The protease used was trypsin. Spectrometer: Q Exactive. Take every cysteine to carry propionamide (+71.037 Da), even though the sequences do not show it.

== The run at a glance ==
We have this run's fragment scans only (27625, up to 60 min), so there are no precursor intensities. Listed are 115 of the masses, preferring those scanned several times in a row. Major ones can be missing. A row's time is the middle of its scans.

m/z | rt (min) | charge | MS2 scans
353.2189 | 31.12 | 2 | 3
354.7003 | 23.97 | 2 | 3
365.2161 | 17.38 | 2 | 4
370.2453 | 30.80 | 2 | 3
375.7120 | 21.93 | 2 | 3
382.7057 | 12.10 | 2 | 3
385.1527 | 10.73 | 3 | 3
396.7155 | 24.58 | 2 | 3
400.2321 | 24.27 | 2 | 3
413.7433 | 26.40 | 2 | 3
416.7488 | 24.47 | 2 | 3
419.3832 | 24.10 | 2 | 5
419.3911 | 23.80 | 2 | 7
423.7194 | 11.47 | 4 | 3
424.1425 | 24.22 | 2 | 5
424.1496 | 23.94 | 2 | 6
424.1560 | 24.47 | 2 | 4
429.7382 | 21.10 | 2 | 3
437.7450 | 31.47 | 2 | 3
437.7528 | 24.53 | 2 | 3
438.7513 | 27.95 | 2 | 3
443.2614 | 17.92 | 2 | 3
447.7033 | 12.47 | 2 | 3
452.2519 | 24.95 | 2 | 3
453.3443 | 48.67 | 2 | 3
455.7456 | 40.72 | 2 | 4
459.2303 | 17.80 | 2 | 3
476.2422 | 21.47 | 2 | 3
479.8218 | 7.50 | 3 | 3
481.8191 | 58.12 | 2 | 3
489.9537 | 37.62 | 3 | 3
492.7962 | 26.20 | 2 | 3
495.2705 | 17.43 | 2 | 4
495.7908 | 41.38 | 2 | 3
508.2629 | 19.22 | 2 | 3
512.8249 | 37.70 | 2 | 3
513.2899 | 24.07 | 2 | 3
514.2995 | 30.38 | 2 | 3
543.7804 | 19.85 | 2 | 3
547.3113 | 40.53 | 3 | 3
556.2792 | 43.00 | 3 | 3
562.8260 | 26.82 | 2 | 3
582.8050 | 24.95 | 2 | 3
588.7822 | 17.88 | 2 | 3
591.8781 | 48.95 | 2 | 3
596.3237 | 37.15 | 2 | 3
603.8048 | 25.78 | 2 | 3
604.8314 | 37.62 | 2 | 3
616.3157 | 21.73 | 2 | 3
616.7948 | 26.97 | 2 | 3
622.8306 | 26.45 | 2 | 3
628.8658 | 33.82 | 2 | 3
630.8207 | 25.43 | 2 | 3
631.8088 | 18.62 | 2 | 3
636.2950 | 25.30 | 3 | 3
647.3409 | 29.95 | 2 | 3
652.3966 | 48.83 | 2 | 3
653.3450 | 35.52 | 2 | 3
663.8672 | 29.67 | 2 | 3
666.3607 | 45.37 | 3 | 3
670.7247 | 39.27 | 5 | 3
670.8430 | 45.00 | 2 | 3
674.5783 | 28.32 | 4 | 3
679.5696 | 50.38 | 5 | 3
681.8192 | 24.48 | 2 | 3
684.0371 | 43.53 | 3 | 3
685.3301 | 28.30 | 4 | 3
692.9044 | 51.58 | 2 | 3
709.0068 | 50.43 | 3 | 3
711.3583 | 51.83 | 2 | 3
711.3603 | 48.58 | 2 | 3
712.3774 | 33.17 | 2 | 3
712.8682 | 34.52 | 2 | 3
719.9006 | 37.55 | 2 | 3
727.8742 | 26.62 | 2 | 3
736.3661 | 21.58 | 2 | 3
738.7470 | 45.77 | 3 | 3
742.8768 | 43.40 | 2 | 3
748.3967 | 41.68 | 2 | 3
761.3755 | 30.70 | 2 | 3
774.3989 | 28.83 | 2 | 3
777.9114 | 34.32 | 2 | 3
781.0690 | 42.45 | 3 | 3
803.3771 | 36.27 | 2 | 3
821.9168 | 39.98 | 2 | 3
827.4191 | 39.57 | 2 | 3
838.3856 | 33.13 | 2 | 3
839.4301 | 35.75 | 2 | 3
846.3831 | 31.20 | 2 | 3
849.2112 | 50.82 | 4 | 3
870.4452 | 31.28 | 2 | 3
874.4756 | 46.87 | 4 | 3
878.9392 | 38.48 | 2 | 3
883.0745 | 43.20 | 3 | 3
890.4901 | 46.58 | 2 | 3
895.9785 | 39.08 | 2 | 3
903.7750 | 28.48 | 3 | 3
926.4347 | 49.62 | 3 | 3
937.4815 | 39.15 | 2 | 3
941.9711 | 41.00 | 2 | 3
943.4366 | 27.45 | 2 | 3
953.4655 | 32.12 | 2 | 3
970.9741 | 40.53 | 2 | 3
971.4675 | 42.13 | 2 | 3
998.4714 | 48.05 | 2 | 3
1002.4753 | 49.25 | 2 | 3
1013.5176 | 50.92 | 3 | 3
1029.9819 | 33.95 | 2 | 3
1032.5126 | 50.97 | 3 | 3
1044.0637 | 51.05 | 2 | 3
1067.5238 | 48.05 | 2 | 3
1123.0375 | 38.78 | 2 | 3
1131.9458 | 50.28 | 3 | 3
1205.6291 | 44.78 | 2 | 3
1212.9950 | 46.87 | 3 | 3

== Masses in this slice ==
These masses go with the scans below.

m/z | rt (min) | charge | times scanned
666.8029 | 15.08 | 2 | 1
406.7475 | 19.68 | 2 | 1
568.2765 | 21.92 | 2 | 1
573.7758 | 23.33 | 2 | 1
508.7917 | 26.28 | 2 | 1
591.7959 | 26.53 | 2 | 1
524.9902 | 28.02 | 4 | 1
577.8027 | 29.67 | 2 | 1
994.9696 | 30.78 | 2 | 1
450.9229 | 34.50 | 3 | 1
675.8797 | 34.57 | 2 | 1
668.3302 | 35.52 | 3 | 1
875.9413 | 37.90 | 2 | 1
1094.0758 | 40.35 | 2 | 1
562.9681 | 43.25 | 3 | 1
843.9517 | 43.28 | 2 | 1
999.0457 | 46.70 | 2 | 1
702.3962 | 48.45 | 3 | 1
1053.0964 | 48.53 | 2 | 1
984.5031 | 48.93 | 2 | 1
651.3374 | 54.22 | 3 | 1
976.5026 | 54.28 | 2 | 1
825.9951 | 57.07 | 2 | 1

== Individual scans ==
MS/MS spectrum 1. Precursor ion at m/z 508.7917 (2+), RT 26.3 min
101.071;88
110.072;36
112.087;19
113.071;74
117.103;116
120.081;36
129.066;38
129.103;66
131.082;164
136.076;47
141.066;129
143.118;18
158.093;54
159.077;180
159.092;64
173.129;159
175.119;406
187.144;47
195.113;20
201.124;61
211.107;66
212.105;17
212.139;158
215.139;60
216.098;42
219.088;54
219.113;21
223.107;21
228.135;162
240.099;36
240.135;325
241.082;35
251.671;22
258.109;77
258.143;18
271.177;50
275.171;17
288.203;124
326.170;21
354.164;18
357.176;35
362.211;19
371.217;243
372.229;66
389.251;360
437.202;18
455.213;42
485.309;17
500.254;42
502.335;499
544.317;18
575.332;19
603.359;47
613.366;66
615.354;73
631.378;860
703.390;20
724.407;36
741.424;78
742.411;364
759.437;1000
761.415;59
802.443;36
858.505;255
Proposed peptides:
1. GTVQEITLR, almost certain, 99%
Fragment annotation: imm. Q at 101.071 | imm. R-NH3 at 112.087 | a2 at 131.082 | b2-H2O at 141.066 | y1-NH3 at 158.093 | b2 at 159.077 | TV-CO internal at 173.129 | y1 at 175.119 | IT-CO internal at 187.144 | TV internal at 201.124 | IT internal at 215.139 | VQ internal at 228.135 | QE-H2O internal at 240.099 | b3-H2O at 240.135 | y4^2 at 251.671 | QE internal at 258.109 | b3 at 258.143 | y2-NH3 at 271.177 | y2 at 288.203 | VQE internal at 357.176 | y6-H2O^2 at 371.217 | y3-NH3 at 372.229 | y3 at 389.251 | y4-NH3 at 485.309 | y4 at 502.335 | y5-H2O at 613.366 | y5 at 631.378 | y6-H2O at 741.424 | y6-NH3 at 742.411 | y6 at 759.437 | y7 at 858.505

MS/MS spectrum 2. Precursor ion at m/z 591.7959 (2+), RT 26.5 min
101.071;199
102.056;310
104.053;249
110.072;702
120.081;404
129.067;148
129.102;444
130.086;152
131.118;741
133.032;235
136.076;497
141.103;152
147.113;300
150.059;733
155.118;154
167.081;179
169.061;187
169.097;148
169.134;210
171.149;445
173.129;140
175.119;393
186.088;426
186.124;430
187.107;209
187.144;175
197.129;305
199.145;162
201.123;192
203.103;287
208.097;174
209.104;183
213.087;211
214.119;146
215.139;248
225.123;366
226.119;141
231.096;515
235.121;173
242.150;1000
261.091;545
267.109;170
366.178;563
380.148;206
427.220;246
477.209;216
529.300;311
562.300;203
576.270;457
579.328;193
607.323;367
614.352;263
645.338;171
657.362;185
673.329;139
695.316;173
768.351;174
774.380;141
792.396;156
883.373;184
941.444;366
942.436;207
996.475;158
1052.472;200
Proposed peptides:
1. IQVEHPVTEM, about even, 55%
Fragment annotation: imm. Q at 101.071 | imm. E at 102.056 | imm. M at 104.053 | imm. H at 110.072 | y1 at 150.059 | b2-NH3 at 225.123 | b2 at 242.150 | y2-H2O at 261.091 | VEH internal at 366.178 | y3 at 380.148 | PVTE internal at 427.220 | y5 at 576.270 | a5 at 579.328 | b5 at 607.323 | y6-H2O at 695.316 | y8 at 941.444 | y9-NH3 at 1052.472

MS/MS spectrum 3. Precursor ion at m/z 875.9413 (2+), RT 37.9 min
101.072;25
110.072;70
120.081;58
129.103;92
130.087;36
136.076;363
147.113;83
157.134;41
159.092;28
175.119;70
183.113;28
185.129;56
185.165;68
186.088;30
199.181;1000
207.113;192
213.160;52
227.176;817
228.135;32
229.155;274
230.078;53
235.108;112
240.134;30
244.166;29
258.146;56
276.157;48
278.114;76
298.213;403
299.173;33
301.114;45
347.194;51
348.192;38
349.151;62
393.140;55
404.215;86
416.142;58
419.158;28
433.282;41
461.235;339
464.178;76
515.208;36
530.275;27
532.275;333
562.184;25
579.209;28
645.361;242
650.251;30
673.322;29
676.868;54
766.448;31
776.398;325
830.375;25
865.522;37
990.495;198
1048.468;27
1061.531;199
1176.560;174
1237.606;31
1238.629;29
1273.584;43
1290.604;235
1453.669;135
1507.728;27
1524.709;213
Proposed peptides:
1. IIAYNDADVMLAGGAEK, almost certain, 99%
Fragment annotation: y1-H2O at 129.103 | y1-NH3 at 130.087 | imm. Y at 136.076 | y1 at 147.113 | IA-CO internal at 157.134 | IA internal at 185.129 | AGG internal at 186.088 | a2 at 199.181 | AY-CO internal at 207.113 | b2 at 227.176 | ND internal at 230.078 | AY internal at 235.108 | y2-H2O at 258.146 | y2 at 276.157 | YN internal at 278.114 | b3 at 298.213 | LAGG internal at 299.173 | NDA internal at 301.114 | y3 at 347.194 | IAY internal at 348.192 | AYN internal at 349.151 | YND internal at 393.140 | y4 at 404.215 | NDAD internal at 416.142 | y5 at 461.235 | AYND internal at 464.178 | y6 at 532.275 | y7 at 645.361 | b6-NH3 at 673.322 | y8 at 776.398 | y10 at 990.495 | y11 at 1061.531 | y12 at 1176.560 | y13-NH3 at 1273.584 | y13 at 1290.604 | y14 at 1453.669 | y15 at 1524.709

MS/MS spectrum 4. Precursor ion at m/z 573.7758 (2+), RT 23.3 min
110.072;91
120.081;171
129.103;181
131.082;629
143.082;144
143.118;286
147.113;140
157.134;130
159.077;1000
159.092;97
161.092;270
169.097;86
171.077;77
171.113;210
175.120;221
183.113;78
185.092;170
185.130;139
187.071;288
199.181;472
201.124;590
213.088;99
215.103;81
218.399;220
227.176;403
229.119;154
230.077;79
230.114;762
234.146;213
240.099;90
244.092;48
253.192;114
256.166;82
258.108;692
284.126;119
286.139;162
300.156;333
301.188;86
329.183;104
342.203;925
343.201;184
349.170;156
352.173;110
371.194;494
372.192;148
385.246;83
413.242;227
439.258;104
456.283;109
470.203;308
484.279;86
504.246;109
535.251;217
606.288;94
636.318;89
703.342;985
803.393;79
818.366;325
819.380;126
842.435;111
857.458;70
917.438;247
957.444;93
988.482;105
Proposed peptides:
1. SAAVDPAWDSK, almost certain, 99%
Fragment annotation: y1-H2O at 129.103 | a2 at 131.082 | y1 at 147.113 | b2 at 159.077 | imm. W at 159.092 | b3 at 230.114 | y2 at 234.146 | DPA internal at 284.126 | AVD internal at 286.139 | a4 at 301.188 | b4 at 329.183 | y3 at 349.170 | y6^2 at 352.173 | DPAW internal at 470.203 | y4 at 535.251 | y5 at 606.288 | y6 at 703.342 | y7 at 818.366 | y8 at 917.438 | y9 at 988.482

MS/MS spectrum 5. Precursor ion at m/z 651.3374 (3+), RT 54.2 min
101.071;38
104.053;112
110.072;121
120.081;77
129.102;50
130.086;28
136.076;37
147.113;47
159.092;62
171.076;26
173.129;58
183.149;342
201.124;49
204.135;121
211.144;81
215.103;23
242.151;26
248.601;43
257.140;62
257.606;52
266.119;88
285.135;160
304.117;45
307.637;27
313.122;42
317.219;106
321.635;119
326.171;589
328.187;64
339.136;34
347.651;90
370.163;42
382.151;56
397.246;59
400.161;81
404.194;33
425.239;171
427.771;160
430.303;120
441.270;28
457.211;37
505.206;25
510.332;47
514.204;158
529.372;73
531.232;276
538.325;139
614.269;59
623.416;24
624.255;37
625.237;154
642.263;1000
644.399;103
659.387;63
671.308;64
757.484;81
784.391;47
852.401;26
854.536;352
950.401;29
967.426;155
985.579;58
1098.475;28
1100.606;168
Proposed peptides:
1. HFDNQPIDMPLDVLLGK, almost certain, 99%
Fragment annotation: imm. Q at 101.071 | imm. M at 104.053 | imm. H at 110.072 | imm. F at 120.081 | y1-H2O at 129.102 | y1-NH3 at 130.086 | y1 at 147.113 | PI-CO internal at 183.149 | y2 at 204.135 | PI internal at 211.144 | DV internal at 215.103 | b4-H2O^2 at 248.601 | a2 at 257.140 | b4^2 at 257.606 | b2 at 285.135 | b5-NH3^2 at 313.122 | y3 at 317.219 | b5^2 at 321.635 | PID internal at 326.171 | LDV internal at 328.187 | b6^2 at 370.163 | b3-H2O at 382.151 | b3 at 400.161 | PLDV internal at 425.239 | y8^2 at 427.771 | y4 at 430.303 | LDVL internal at 441.270 | PIDM internal at 457.211 | FDNQ internal at 505.206 | b4 at 514.204 | y5 at 529.372 | PLDVL internal at 538.325 | a5 at 614.269 | b5-H2O at 624.255 | b5-NH3 at 625.237 | b5 at 642.263 | y6 at 644.399 | y7 at 757.484 | b7 at 852.401 | y8 at 854.536 | b8-NH3 at 950.401 | b8 at 967.426 | y9 at 985.579 | b9 at 1098.475 | y10 at 1100.606

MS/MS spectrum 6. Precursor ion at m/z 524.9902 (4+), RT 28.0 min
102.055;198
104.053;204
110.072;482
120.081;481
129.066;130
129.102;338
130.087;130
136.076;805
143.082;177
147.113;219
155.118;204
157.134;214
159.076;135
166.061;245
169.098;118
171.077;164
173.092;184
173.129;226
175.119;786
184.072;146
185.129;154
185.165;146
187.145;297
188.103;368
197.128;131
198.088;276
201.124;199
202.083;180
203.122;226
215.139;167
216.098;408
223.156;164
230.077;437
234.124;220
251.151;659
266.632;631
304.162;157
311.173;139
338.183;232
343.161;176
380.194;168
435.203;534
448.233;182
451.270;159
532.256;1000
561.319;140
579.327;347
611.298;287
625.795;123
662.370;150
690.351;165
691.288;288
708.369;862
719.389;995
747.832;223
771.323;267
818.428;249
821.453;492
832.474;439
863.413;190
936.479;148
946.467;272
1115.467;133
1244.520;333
Proposed peptides:
1. LHEEDMERPLEDAPMER, almost certain, 99%
Fragment annotation: imm. E at 102.055 | imm. M at 104.053 | imm. H at 110.072 | y1 at 175.119 | a2 at 223.156 | b2 at 251.151 | y4^2 at 266.632 | y2 at 304.162 | b3 at 380.194 | y3 at 435.203 | y4 at 532.256 | b10^2 at 625.795 | b12^2 at 747.832
Looks chimeric with: NTIGTLAMAR (2+, m/z 524.29): b2 at 216.098 | y4 at 448.233 | y5 at 561.319 | y6 at 662.370 | y7 at 719.389 | y8 at 832.474

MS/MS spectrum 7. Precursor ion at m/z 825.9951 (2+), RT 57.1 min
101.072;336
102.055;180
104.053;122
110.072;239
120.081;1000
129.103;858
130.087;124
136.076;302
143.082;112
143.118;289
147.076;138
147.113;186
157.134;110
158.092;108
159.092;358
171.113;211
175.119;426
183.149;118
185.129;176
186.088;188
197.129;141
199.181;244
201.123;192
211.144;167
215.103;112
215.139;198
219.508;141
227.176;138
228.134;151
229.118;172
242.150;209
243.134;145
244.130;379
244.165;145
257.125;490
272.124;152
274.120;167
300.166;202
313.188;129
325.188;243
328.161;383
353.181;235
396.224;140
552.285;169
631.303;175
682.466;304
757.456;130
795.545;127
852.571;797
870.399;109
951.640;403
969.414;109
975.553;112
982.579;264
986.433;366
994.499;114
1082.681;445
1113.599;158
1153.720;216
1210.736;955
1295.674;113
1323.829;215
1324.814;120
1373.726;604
Proposed peptides:
1. AANALGAMVGLPALLLR, almost certain, 99%
Fragment annotation: imm. M at 104.053 | b2 at 143.082 | y1-NH3 at 158.092 | y1 at 175.119 | ALG internal at 242.150 | b3 at 257.125 | a4 at 300.166 | ALGA internal at 313.188 | b4 at 328.161 | b7-NH3 at 552.285 | y6 at 682.466 | y7 at 795.545 | y8 at 852.571 | y9 at 951.640 | y10 at 1082.681 | y11 at 1153.720 | y12 at 1210.736 | y13 at 1323.829

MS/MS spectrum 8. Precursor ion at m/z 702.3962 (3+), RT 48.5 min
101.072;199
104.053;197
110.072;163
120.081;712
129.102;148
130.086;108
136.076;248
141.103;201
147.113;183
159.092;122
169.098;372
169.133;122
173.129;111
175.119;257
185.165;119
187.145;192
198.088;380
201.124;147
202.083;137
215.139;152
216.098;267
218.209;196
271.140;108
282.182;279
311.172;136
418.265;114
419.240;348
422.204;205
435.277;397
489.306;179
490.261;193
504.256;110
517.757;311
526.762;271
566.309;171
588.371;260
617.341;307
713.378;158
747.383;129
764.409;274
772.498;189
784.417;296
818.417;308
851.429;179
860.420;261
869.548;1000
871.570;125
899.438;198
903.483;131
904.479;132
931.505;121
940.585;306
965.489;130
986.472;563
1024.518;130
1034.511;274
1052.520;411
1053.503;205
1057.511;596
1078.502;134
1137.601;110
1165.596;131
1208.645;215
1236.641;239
Proposed peptides:
1. SRPYLFSNSLAPAIVAASIK, almost certain, 99%
Fragment annotation: imm. F at 120.081 | y1-H2O at 129.102 | y1-NH3 at 130.086 | imm. Y at 136.076 | AP-CO internal at 141.103 | y1 at 147.113 | AP internal at 169.098 | y4-NH3^2 at 201.124 | SN internal at 202.083 | LAP internal at 282.182 | y4 at 418.265 | y9^2 at 435.277 | y5 at 489.306 | b4 at 504.256 | b9-H2O^2 at 517.757 | b9^2 at 526.762 | y6 at 588.371 | b5 at 617.341 | b6-NH3 at 747.383 | b6 at 764.409 | y8 at 772.498 | y9 at 869.548 | y10 at 940.585 | b8 at 965.489 | a9 at 1024.518 | b9-H2O at 1034.511 | b9 at 1052.520 | a10 at 1137.601 | b10 at 1165.596 | a11 at 1208.645 | b11 at 1236.641

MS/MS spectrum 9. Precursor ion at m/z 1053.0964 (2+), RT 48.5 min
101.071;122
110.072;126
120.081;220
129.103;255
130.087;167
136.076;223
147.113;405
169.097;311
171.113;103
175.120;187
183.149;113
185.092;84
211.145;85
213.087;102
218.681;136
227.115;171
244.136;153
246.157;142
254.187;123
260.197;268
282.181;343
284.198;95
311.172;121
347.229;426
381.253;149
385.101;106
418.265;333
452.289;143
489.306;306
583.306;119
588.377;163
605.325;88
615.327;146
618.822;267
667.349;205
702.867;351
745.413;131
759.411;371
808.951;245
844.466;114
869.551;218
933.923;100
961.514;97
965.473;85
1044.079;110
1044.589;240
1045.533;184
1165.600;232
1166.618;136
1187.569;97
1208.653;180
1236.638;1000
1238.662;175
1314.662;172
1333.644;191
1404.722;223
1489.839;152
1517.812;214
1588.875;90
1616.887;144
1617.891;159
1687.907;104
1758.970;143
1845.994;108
The same neutral mass as scan 8, in a different charge state and at about the same time. Recurring here: scan 8's b8, b10, b11, y1, y4, y5, y6 and y9.
Proposed peptides:
1. SRPYLFSNSLAPAIVAASIK, almost certain, 99%
Fragment annotation: imm. F at 120.081 | y1-H2O at 129.103 | y1-NH3 at 130.087 | imm. Y at 136.076 | y1 at 147.113 | AP internal at 169.097 | VA internal at 171.113 | b2-NH3 at 227.115 | b2 at 244.136 | y2 at 260.197 | LAP internal at 282.181 | AIV internal at 284.198 | y3 at 347.229 | PAIV internal at 381.253 | y4 at 418.265 | PAIVA internal at 452.289 | y5 at 489.306 | b10^2 at 583.306 | y6 at 588.377 | b11^2 at 618.822 | b12^2 at 667.349 | b13^2 at 702.867 | b14^2 at 759.411 | b15^2 at 808.951 | b16^2 at 844.466 | y9 at 869.551 | b8 at 965.473 | parent-H2O^2 at 1044.079 | parent-NH3^2 at 1044.589 | b10 at 1165.600 | b11 at 1236.638 | b13 at 1404.722 | b14 at 1517.812 | b15 at 1616.887 | b15 iso1 at 1617.891 | b16 at 1687.907 | b17 at 1758.970 | b18 at 1845.994

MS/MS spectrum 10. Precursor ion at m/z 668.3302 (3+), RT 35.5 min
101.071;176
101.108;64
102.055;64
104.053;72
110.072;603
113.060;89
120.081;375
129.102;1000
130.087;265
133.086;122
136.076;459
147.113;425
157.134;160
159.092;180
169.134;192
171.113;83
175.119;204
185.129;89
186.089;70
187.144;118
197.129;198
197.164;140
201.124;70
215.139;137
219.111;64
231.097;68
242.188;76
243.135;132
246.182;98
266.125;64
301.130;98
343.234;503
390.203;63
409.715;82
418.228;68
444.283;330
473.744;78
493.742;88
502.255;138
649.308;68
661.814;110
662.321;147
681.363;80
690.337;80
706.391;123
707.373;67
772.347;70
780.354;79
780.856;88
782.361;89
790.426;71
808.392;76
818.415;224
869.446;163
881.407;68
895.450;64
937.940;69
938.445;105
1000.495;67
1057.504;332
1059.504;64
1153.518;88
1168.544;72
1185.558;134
Proposed peptides:
1. KLEFYHQGMYFDTPVK, almost certain, 99%
Fragment annotation: imm. Q at 101.071 | a1 at 101.108 | imm. E at 102.055 | imm. M at 104.053 | imm. H at 110.072 | imm. F at 120.081 | y1-H2O at 129.102 | y1-NH3 at 130.087 | imm. Y at 136.076 | y1 at 147.113 | PV-CO internal at 169.134 | QG internal at 186.089 | PV internal at 197.129 | LE-CO internal at 215.139 | b2 at 242.188 | LE internal at 243.135 | y2 at 246.182 | HQ internal at 266.125 | YH internal at 301.130 | y3 at 343.234 | LEF internal at 390.203 | b6^2 at 409.715 | y4 at 444.283 | b7^2 at 473.744 | b8-NH3^2 at 493.742 | b8^2 at 502.255 | b10^2 at 649.308 | y11^2 at 661.814 | parent-H2O^3 at 662.321 | b5 at 681.363 | b12^2 at 780.354 | b12^2 iso1 at 780.856 | a6 at 790.426 | b6 at 818.415 | y7 at 869.446 | y14^2 at 881.407 | y15^2 at 937.940 | y15^2 iso1 at 938.445 | y9 at 1057.504 | y10-NH3 at 1168.544 | y10 at 1185.558

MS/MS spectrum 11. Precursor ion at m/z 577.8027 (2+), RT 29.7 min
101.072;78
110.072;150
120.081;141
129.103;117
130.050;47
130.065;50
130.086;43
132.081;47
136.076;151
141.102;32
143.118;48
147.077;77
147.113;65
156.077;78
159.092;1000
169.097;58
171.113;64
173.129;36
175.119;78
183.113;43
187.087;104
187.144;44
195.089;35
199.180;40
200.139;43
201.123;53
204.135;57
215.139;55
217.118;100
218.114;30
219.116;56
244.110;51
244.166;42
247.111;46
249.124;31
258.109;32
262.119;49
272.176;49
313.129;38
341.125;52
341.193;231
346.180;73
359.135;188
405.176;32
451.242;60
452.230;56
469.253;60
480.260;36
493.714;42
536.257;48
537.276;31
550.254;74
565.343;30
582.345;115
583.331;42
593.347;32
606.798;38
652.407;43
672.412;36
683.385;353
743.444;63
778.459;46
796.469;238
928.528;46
Proposed peptides:
1. DGWLTIQHGK, almost certain, 99%
Fragment annotation: imm. Q at 101.072 | imm. H at 110.072 | y1-H2O at 129.103 | y1-NH3 at 130.086 | y1 at 147.113 | imm. W at 159.092 | LT-CO internal at 187.144 | HG internal at 195.089 | y2 at 204.135 | LT internal at 215.139 | GW internal at 244.110 | b3-H2O at 341.125 | y3 at 341.193 | b3 at 359.135 | y4-H2O at 451.242 | y4-NH3 at 452.230 | y4 at 469.253 | TIQH internal at 480.260 | y6 at 683.385 | y7-H2O at 778.459 | y7 at 796.469

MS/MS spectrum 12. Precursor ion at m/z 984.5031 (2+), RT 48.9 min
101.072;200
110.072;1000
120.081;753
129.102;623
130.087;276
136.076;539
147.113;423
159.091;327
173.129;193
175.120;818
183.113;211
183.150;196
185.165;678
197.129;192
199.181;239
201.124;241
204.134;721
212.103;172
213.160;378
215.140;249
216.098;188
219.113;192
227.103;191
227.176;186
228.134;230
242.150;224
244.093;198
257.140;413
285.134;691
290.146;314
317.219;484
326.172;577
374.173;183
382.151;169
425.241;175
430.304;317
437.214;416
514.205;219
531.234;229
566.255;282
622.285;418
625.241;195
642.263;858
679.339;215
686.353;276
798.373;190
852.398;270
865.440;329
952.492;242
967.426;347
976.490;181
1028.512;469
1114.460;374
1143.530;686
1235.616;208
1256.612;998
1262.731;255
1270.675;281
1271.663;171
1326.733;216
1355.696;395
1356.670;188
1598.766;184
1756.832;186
Relative to scan 5, the neutral mass is about 16.00 Da heavier. Recurring here: scan 5's b4, b5, b7, b8, y1, y2, y3 and y4. Moved by the same mass: that scan's b9 to 1114.460.
Proposed peptides:
1. HFDNQPIDM[Oxidation]PLDVLLGK, almost certain, 99%
Fragment annotation: imm. Q at 101.072 | imm. H at 110.072 | imm. F at 120.081 | y1-H2O at 129.102 | y1-NH3 at 130.087 | y1 at 147.113 | y2 at 204.134 | a2 at 257.140 | b2 at 285.134 | y3 at 317.219 | PID internal at 326.172 | b3-H2O at 382.151 | PLDV internal at 425.241 | y4 at 430.304 | b4 at 514.205 | b5-NH3 at 625.241 | b5 at 642.263 | b7 at 852.398 | parent-CH4SO^2 at 952.492 | b8 at 967.426 | b9 at 1114.460 | y12-CH4SO at 1262.731 | y12 at 1326.733

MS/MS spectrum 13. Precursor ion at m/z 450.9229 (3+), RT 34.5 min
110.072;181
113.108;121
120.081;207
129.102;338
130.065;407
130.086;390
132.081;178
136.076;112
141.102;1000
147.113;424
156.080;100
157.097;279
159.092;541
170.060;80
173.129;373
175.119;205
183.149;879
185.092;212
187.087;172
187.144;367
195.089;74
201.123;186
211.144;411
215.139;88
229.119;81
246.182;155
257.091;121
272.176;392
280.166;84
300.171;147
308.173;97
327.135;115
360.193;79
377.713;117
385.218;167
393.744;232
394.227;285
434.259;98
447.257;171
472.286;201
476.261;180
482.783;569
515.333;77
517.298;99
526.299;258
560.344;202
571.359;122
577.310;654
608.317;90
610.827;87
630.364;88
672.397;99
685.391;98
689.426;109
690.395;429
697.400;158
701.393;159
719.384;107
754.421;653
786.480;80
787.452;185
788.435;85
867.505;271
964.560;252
Proposed peptides:
1. IWSPIGHLNSVK, almost certain, 99%
Fragment annotation: imm. H at 110.072 | y1-H2O at 129.102 | y1-NH3 at 130.086 | y1 at 147.113 | imm. W at 159.092 | y2 at 246.182 | a2 at 272.176 | b2 at 300.171 | IGH internal at 308.173 | y7^2 at 377.713 | y8^2 at 434.259 | y4 at 447.257 | y9^2 at 482.783 | y10-H2O^2 at 517.298 | y10^2 at 526.299 | y5 at 560.344 | y11-NH3^2 at 610.827 | y6 at 697.400 | y7 at 754.421 | y8 at 867.505 | y9 at 964.560

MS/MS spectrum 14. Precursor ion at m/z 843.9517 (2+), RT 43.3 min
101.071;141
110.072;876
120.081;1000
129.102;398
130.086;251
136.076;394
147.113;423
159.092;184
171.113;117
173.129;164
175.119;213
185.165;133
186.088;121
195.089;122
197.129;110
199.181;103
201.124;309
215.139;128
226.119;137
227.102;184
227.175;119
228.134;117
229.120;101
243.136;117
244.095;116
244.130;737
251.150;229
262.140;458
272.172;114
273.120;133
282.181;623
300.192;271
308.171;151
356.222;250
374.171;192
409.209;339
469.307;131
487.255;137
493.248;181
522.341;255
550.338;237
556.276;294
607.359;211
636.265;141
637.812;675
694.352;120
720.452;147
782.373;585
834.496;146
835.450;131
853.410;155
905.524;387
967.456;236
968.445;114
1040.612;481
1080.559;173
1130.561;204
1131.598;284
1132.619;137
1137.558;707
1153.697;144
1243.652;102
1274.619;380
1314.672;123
Proposed peptides:
1. LSVLHGINAPEFFDK, almost certain, 99%
Fragment annotation: imm. H at 110.072 | imm. F at 120.081 | y1-H2O at 129.102 | y1-NH3 at 130.086 | y1 at 147.113 | GI internal at 171.113 | a2 at 173.129 | NA internal at 186.088 | HG internal at 195.089 | b2 at 201.124 | PE internal at 227.102 | IN internal at 228.134 | y2-H2O at 244.130 | LH internal at 251.150 | y2 at 262.140 | b3-H2O at 282.181 | b3 at 300.192 | LHG internal at 308.171 | PEF internal at 374.171 | y3 at 409.209 | a5 at 522.341 | b5 at 550.338 | y4 at 556.276 | b6 at 607.359 | PEFFD internal at 636.265 | y11^2 at 637.812 | y12^2 at 694.352 | y6 at 782.373 | y7 at 853.410 | b9 at 905.524 | y8 at 967.456 | y10 at 1137.558 | y11 at 1274.619

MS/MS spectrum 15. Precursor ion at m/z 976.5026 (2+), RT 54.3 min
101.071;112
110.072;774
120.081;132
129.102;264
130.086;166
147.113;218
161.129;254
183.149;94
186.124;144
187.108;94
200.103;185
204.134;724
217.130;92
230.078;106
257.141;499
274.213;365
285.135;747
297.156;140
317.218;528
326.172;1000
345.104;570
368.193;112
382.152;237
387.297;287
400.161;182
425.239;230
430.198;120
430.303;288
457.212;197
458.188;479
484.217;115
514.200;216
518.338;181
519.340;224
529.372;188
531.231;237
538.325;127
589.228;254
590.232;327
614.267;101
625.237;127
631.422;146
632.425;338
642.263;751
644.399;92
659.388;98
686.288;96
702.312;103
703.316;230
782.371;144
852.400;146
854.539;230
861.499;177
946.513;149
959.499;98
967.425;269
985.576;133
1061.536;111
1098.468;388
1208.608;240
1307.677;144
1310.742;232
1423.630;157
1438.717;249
Same neutral mass as scan 5, in a different charge state and at about the same time. Shared peaks include that scan's y1, y2, y3, y4, y5, y6, y8 and y9.
Proposed peptides:
1. HFDNQPIDMPLDVLLGK, almost certain, 99%
Fragment annotation: imm. Q at 101.071 | imm. H at 110.072 | imm. F at 120.081 | y1-H2O at 129.102 | y1-NH3 at 130.086 | y1 at 147.113 | y2-H2O at 186.124 | y2-NH3 at 187.108 | y2 at 204.134 | DN internal at 230.078 | a2 at 257.141 | b2 at 285.135 | y3 at 317.218 | PID internal at 326.172 | b3-H2O at 382.152 | b3 at 400.161 | PLDV internal at 425.239 | y4 at 430.303 | PIDM internal at 457.212 | b8^2 at 484.217 | b4 at 514.200 | y5 at 529.372 | PLDVL internal at 538.325 | a5 at 614.267 | b5-NH3 at 625.237 | b5 at 642.263 | y6 at 644.399 | b12-H2O^2 at 703.316 | b7 at 852.400 | y8 at 854.539 | b8 at 967.425 | y9 at 985.576 | b9 at 1098.468 | y12 at 1310.742 | b12 at 1423.630

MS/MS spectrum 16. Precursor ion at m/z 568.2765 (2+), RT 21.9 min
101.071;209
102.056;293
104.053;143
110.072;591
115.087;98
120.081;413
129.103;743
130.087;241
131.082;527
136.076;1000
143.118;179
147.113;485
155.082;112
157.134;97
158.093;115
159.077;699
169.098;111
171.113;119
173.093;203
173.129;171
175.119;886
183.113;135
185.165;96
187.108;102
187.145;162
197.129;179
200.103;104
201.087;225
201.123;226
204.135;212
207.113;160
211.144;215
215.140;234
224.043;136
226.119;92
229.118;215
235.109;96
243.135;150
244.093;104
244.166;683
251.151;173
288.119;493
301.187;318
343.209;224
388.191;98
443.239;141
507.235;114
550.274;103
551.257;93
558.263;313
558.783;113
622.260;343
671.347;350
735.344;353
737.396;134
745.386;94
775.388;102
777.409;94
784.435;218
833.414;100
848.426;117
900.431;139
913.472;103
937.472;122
Proposed peptides:
1. SAELLDNM[Oxidation]AR, almost certain, 99%
Fragment annotation: imm. E at 102.056 | imm. M at 104.053 | a2 at 131.082 | y1-NH3 at 158.093 | b2 at 159.077 | y1 at 175.119 | b3 at 288.119 | y4-CH4SO at 443.239 | y4 at 507.235 | y5-CH4SO at 558.263 | y5 at 622.260 | y6-CH4SO at 671.347 | y6 at 735.344 | y7-CH4SO at 784.435 | y7 at 848.426 | y8-CH4SO at 913.472

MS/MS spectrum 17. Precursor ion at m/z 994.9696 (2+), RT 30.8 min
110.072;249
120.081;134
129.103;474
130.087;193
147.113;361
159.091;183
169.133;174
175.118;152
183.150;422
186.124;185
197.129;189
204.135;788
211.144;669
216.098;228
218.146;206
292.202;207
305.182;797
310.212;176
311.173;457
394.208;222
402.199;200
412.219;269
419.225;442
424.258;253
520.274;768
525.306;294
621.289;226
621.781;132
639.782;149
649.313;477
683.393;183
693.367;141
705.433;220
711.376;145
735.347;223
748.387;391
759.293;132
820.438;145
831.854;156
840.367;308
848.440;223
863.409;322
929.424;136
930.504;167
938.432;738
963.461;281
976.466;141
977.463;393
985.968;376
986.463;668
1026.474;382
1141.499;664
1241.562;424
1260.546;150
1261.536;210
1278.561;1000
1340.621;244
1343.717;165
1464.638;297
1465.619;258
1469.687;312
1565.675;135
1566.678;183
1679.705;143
Proposed peptides:
1. LPVNTWHDYDVETNTGK, almost certain, 99%
Fragment annotation: imm. H at 110.072 | y1-H2O at 129.103 | y1-NH3 at 130.087 | y1 at 147.113 | imm. W at 159.091 | PV-CO internal at 169.133 | a2 at 183.150 | y2-H2O at 186.124 | PV internal at 197.129 | y2 at 204.135 | b2 at 211.144 | NT internal at 216.098 | b3-H2O at 292.202 | y3 at 305.182 | b3 at 310.212 | PVN internal at 311.173 | y4-NH3 at 402.199 | PVNT internal at 412.219 | y4 at 419.225 | b4 at 424.258 | y5 at 520.274 | b5 at 525.306 | b10^2 at 621.289 | y11^2 at 639.782 | y6 at 649.313 | b6-H2O at 693.367 | b6 at 711.376 | b12^2 at 735.347 | y7 at 748.387 | y14-NH3^2 at 831.854 | y14^2 at 840.367 | b7 at 848.440 | y8 at 863.409 | y16-H2O^2 at 929.424 | y16^2 at 938.432 | b8 at 963.461 | parent-H2O^2 at 985.968 | parent-NH3^2 at 986.463 | y9 at 1026.474 | y10 at 1141.499 | b10 at 1241.562 | y11-H2O at 1260.546 | y11-NH3 at 1261.536 | y11 at 1278.561 | b11 at 1340.621 | y12 at 1464.638 | b12 at 1469.687 | y13 at 1565.675 | y13 iso1 at 1566.678 | y14 at 1679.705

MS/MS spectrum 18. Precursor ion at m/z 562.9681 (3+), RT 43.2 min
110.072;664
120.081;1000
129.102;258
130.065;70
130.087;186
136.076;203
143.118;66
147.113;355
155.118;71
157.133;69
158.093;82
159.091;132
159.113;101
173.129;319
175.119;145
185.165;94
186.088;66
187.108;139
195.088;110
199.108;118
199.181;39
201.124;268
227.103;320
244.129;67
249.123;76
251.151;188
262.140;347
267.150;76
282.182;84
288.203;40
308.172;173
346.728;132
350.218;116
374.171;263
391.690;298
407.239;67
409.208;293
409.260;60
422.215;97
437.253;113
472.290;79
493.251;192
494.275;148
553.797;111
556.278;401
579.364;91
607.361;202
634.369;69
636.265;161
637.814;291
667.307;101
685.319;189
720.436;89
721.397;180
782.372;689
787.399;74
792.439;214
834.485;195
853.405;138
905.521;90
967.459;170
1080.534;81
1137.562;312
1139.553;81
Same neutral mass as scan 14, in a different charge state and at about the same time. Shared peaks include scan 14's y2, y3, y4, y6, y7, y8, y10 and y11^2.
Proposed peptides:
1. LSVLHGINAPEFFDK, almost certain, 99%
Fragment annotation: imm. H at 110.072 | imm. F at 120.081 | y1-H2O at 129.102 | y1-NH3 at 130.087 | y1 at 147.113 | NA-CO internal at 158.093 | SV-CO internal at 159.113 | a2 at 173.129 | NA internal at 186.088 | SV internal at 187.108 | HG internal at 195.088 | PE-CO internal at 199.108 | b2 at 201.124 | PE internal at 227.103 | y2-H2O at 244.129 | LH internal at 251.151 | y2 at 262.140 | b3-H2O at 282.182 | LHG internal at 308.172 | VLH internal at 350.218 | PEF internal at 374.171 | y6^2 at 391.690 | VLHG internal at 407.239 | y3 at 409.208 | HGIN internal at 422.215 | SVLH internal at 437.253 | y4 at 556.278 | a6 at 579.364 | b6 at 607.361 | PEFFD internal at 636.265 | y11^2 at 637.814 | y5-H2O at 667.307 | y5 at 685.319 | b7 at 720.436 | y6 at 782.372 | y14^2 at 787.399 | b8 at 834.485 | y7 at 853.405 | b9 at 905.521 | y8 at 967.459 | y9 at 1080.534 | y10 at 1137.562

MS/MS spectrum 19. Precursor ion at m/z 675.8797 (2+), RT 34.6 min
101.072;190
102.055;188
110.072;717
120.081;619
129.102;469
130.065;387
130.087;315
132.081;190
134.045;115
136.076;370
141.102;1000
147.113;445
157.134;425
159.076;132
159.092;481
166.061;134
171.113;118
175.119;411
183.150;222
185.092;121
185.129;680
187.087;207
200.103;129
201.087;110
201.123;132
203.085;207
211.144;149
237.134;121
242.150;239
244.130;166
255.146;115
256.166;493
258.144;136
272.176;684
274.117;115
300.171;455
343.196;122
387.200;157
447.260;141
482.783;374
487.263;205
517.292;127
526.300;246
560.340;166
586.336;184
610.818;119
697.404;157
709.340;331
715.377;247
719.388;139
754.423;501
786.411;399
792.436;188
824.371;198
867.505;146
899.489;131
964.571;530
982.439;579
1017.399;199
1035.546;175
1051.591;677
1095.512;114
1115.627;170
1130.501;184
Same neutral mass as scan 13, at another charge and at about the same time. The peaks in common include scan 13's y1, y4, y5, y6, y7, y8, y9^2 and y10^2.
Proposed peptides:
1. IWSPIGHLNSVK, almost certain, 99%
Fragment annotation: imm. H at 110.072 | y1-H2O at 129.102 | y1-NH3 at 130.087 | y1 at 147.113 | imm. W at 159.092 | a2 at 272.176 | b2 at 300.171 | b3 at 387.200 | y4 at 447.260 | y9^2 at 482.783 | y10-H2O^2 at 517.292 | y10^2 at 526.300 | y5 at 560.340 | y6 at 697.404 | y7 at 754.423 | y8 at 867.505 | y10 at 1051.591

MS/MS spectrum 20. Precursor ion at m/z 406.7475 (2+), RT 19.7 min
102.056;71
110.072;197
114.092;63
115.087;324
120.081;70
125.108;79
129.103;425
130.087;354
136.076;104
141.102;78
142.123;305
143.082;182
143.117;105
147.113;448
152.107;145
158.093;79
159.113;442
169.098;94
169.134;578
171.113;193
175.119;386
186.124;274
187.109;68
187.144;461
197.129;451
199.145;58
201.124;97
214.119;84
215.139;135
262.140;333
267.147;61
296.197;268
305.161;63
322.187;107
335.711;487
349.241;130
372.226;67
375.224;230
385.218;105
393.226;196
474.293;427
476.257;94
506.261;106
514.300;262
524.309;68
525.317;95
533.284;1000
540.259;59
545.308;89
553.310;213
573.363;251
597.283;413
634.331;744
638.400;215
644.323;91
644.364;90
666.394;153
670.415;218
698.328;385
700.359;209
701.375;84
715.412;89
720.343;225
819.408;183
Proposed peptides:
1. AAPVVIDK, almost certain, 99%
Fragment annotation: a2 at 115.087 | y1-H2O at 129.103 | y1-NH3 at 130.087 | b2 at 143.082 | y1 at 147.113 | y2 at 262.140 | PVV internal at 296.197 | y6^2 at 335.711 | y3 at 375.224 | y4 at 474.293 | PVVID internal at 524.309 | y5 at 573.363 | y6 at 670.415

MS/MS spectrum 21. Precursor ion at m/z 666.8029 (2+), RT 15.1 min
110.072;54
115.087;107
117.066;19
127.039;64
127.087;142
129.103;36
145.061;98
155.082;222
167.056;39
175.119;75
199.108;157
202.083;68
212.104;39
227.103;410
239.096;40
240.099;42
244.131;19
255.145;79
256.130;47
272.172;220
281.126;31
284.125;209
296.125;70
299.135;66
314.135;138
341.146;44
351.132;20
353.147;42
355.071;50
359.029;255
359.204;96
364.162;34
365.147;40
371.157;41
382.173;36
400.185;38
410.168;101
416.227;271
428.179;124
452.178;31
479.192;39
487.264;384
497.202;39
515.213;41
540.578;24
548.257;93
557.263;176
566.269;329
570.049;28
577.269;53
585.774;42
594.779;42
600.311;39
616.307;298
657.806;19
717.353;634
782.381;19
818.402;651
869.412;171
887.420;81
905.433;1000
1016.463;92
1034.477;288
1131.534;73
Proposed peptides:
1. SGGPESTTEAGSPR, almost certain, 99%
Fragment annotation: a2 at 117.066 | GP-CO internal at 127.087 | b2 at 145.061 | GP internal at 155.082 | y1 at 175.119 | PE-CO internal at 199.108 | b3 at 202.083 | GGP internal at 212.104 | PE internal at 227.103 | y2-NH3 at 255.145 | y2 at 272.172 | b4-H2O at 281.126 | GPE internal at 284.125 | PES-H2O internal at 296.125 | b4 at 299.135 | PES internal at 314.135 | GGPE internal at 341.146 | y3 at 359.204 | GPES internal at 371.157 | a5 at 400.185 | b5-H2O at 410.168 | y4 at 416.227 | b5 at 428.179 | y5 at 487.264 | b6-H2O at 497.202 | b6 at 515.213 | y11-H2O^2 at 557.263 | y11^2 at 566.269 | y12-H2O^2 at 585.774 | y12^2 at 594.779 | y6 at 616.307 | parent-H2O^2 at 657.806 | y7 at 717.353 | y8 at 818.402 | y9-H2O at 887.420 | y9 at 905.433 | y10-H2O at 1016.463 | y10 at 1034.477 | y11 at 1131.534

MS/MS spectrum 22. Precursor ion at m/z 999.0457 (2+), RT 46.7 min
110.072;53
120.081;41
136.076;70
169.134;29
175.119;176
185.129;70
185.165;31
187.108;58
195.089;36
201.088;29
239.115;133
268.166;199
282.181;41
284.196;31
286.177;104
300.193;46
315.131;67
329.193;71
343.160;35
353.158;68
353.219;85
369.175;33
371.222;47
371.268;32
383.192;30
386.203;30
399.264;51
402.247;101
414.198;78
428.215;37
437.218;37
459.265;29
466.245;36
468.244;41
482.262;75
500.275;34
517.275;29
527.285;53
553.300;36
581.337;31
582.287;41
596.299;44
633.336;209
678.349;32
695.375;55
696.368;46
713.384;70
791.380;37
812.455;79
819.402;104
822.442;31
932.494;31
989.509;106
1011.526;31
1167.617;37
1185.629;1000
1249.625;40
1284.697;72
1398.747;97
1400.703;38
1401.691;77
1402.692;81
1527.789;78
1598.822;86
Proposed peptides:
1. VSVIAENVPVGLGEPVFDR, almost certain, 99%
Fragment annotation: imm. F at 120.081 | y1 at 175.119 | IA internal at 185.129 | b2 at 187.108 | AE internal at 201.088 | b3-H2O at 268.166 | SVI-H2O internal at 282.181 | VIA internal at 284.196 | b3 at 286.177 | SVI internal at 300.193 | AEN internal at 315.131 | ENV internal at 343.160 | VPVG internal at 353.219 | a4 at 371.268 | GEPV internal at 383.192 | b4 at 399.264 | AENV internal at 414.198 | IAEN internal at 428.215 | y3 at 437.218 | PVGLGE internal at 553.300 | b6-H2O at 581.337 | y5 at 633.336 | b7-H2O at 695.375 | b7 at 713.384 | b8 at 812.455 | y7 at 819.402 | y8 at 932.494 | y9 at 989.509 | y11-H2O at 1167.617 | y11 at 1185.629 | y12 at 1284.697 | y13 at 1398.747 | y14 at 1527.789 | y15 at 1598.822

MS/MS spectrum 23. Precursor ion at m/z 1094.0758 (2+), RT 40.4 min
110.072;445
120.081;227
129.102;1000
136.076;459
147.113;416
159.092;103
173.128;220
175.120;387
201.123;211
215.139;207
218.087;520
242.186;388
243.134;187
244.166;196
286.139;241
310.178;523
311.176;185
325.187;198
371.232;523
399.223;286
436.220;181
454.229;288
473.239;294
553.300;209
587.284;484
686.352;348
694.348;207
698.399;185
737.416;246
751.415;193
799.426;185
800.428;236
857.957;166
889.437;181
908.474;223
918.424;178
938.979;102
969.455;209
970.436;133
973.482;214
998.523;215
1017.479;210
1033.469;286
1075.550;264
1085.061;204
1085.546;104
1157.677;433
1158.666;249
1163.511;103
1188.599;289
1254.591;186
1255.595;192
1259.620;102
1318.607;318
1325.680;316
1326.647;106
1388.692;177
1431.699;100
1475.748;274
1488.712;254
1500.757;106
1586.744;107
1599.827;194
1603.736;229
Proposed peptides:
1. LKEIVDYHNFQLVNYYK via the M+1 peak, almost certain, 99%
Fragment annotation: imm. H at 110.072 | imm. F at 120.081 | y1-H2O at 129.102 | imm. Y at 136.076 | y1 at 147.113 | EI-CO internal at 215.139 | b2 at 242.186 | EI internal at 243.134 | y2 at 310.178 | b3 at 371.232 | y3 at 473.239 | y4 at 587.284 | y5 at 686.352 | b11^2 at 694.348 | b6 at 698.399 | y6 at 799.426 | b13^2 at 800.428 | y14^2 at 908.474 | b15^2 at 938.979 | b8 at 998.523 | parent-NH3^2 at 1085.061 | y9 at 1188.599 | b10 at 1259.620 | y10 at 1325.680 | y11 at 1488.712 | b12 at 1500.757 | y12-NH3 at 1586.744 | b13 at 1599.827 | y12 at 1603.736

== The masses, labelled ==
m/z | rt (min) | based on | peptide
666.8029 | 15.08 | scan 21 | SGGPESTTEAGSPR
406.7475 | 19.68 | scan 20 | AAPVVIDK
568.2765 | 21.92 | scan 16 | SAELLDNM[Oxidation]AR
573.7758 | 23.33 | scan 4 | SAAVDPAWDSK
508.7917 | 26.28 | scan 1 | GTVQEITLR
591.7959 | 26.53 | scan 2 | IQVEHPVTEM (uncertain)
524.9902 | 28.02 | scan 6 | LHEEDMERPLEDAPMER
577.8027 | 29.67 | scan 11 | DGWLTIQHGK
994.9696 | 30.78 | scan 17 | LPVNTWHDYDVETNTGK
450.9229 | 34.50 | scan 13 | IWSPIGHLNSVK
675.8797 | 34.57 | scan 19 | IWSPIGHLNSVK
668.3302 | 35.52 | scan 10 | KLEFYHQGMYFDTPVK
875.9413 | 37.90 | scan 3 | IIAYNDADVMLAGGAEK
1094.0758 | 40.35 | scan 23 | LKEIVDYHNFQLVNYYK via the M+1 peak
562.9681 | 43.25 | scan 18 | LSVLHGINAPEFFDK
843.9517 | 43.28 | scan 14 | LSVLHGINAPEFFDK
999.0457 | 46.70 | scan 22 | VSVIAENVPVGLGEPVFDR
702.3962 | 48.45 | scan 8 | SRPYLFSNSLAPAIVAASIK
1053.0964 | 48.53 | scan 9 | SRPYLFSNSLAPAIVAASIK
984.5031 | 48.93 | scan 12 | HFDNQPIDM[Oxidation]PLDVLLGK
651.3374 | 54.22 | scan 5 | HFDNQPIDMPLDVLLGK
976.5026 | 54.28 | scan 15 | HFDNQPIDMPLDVLLGK
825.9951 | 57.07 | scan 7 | AANALGAMVGLPALLLR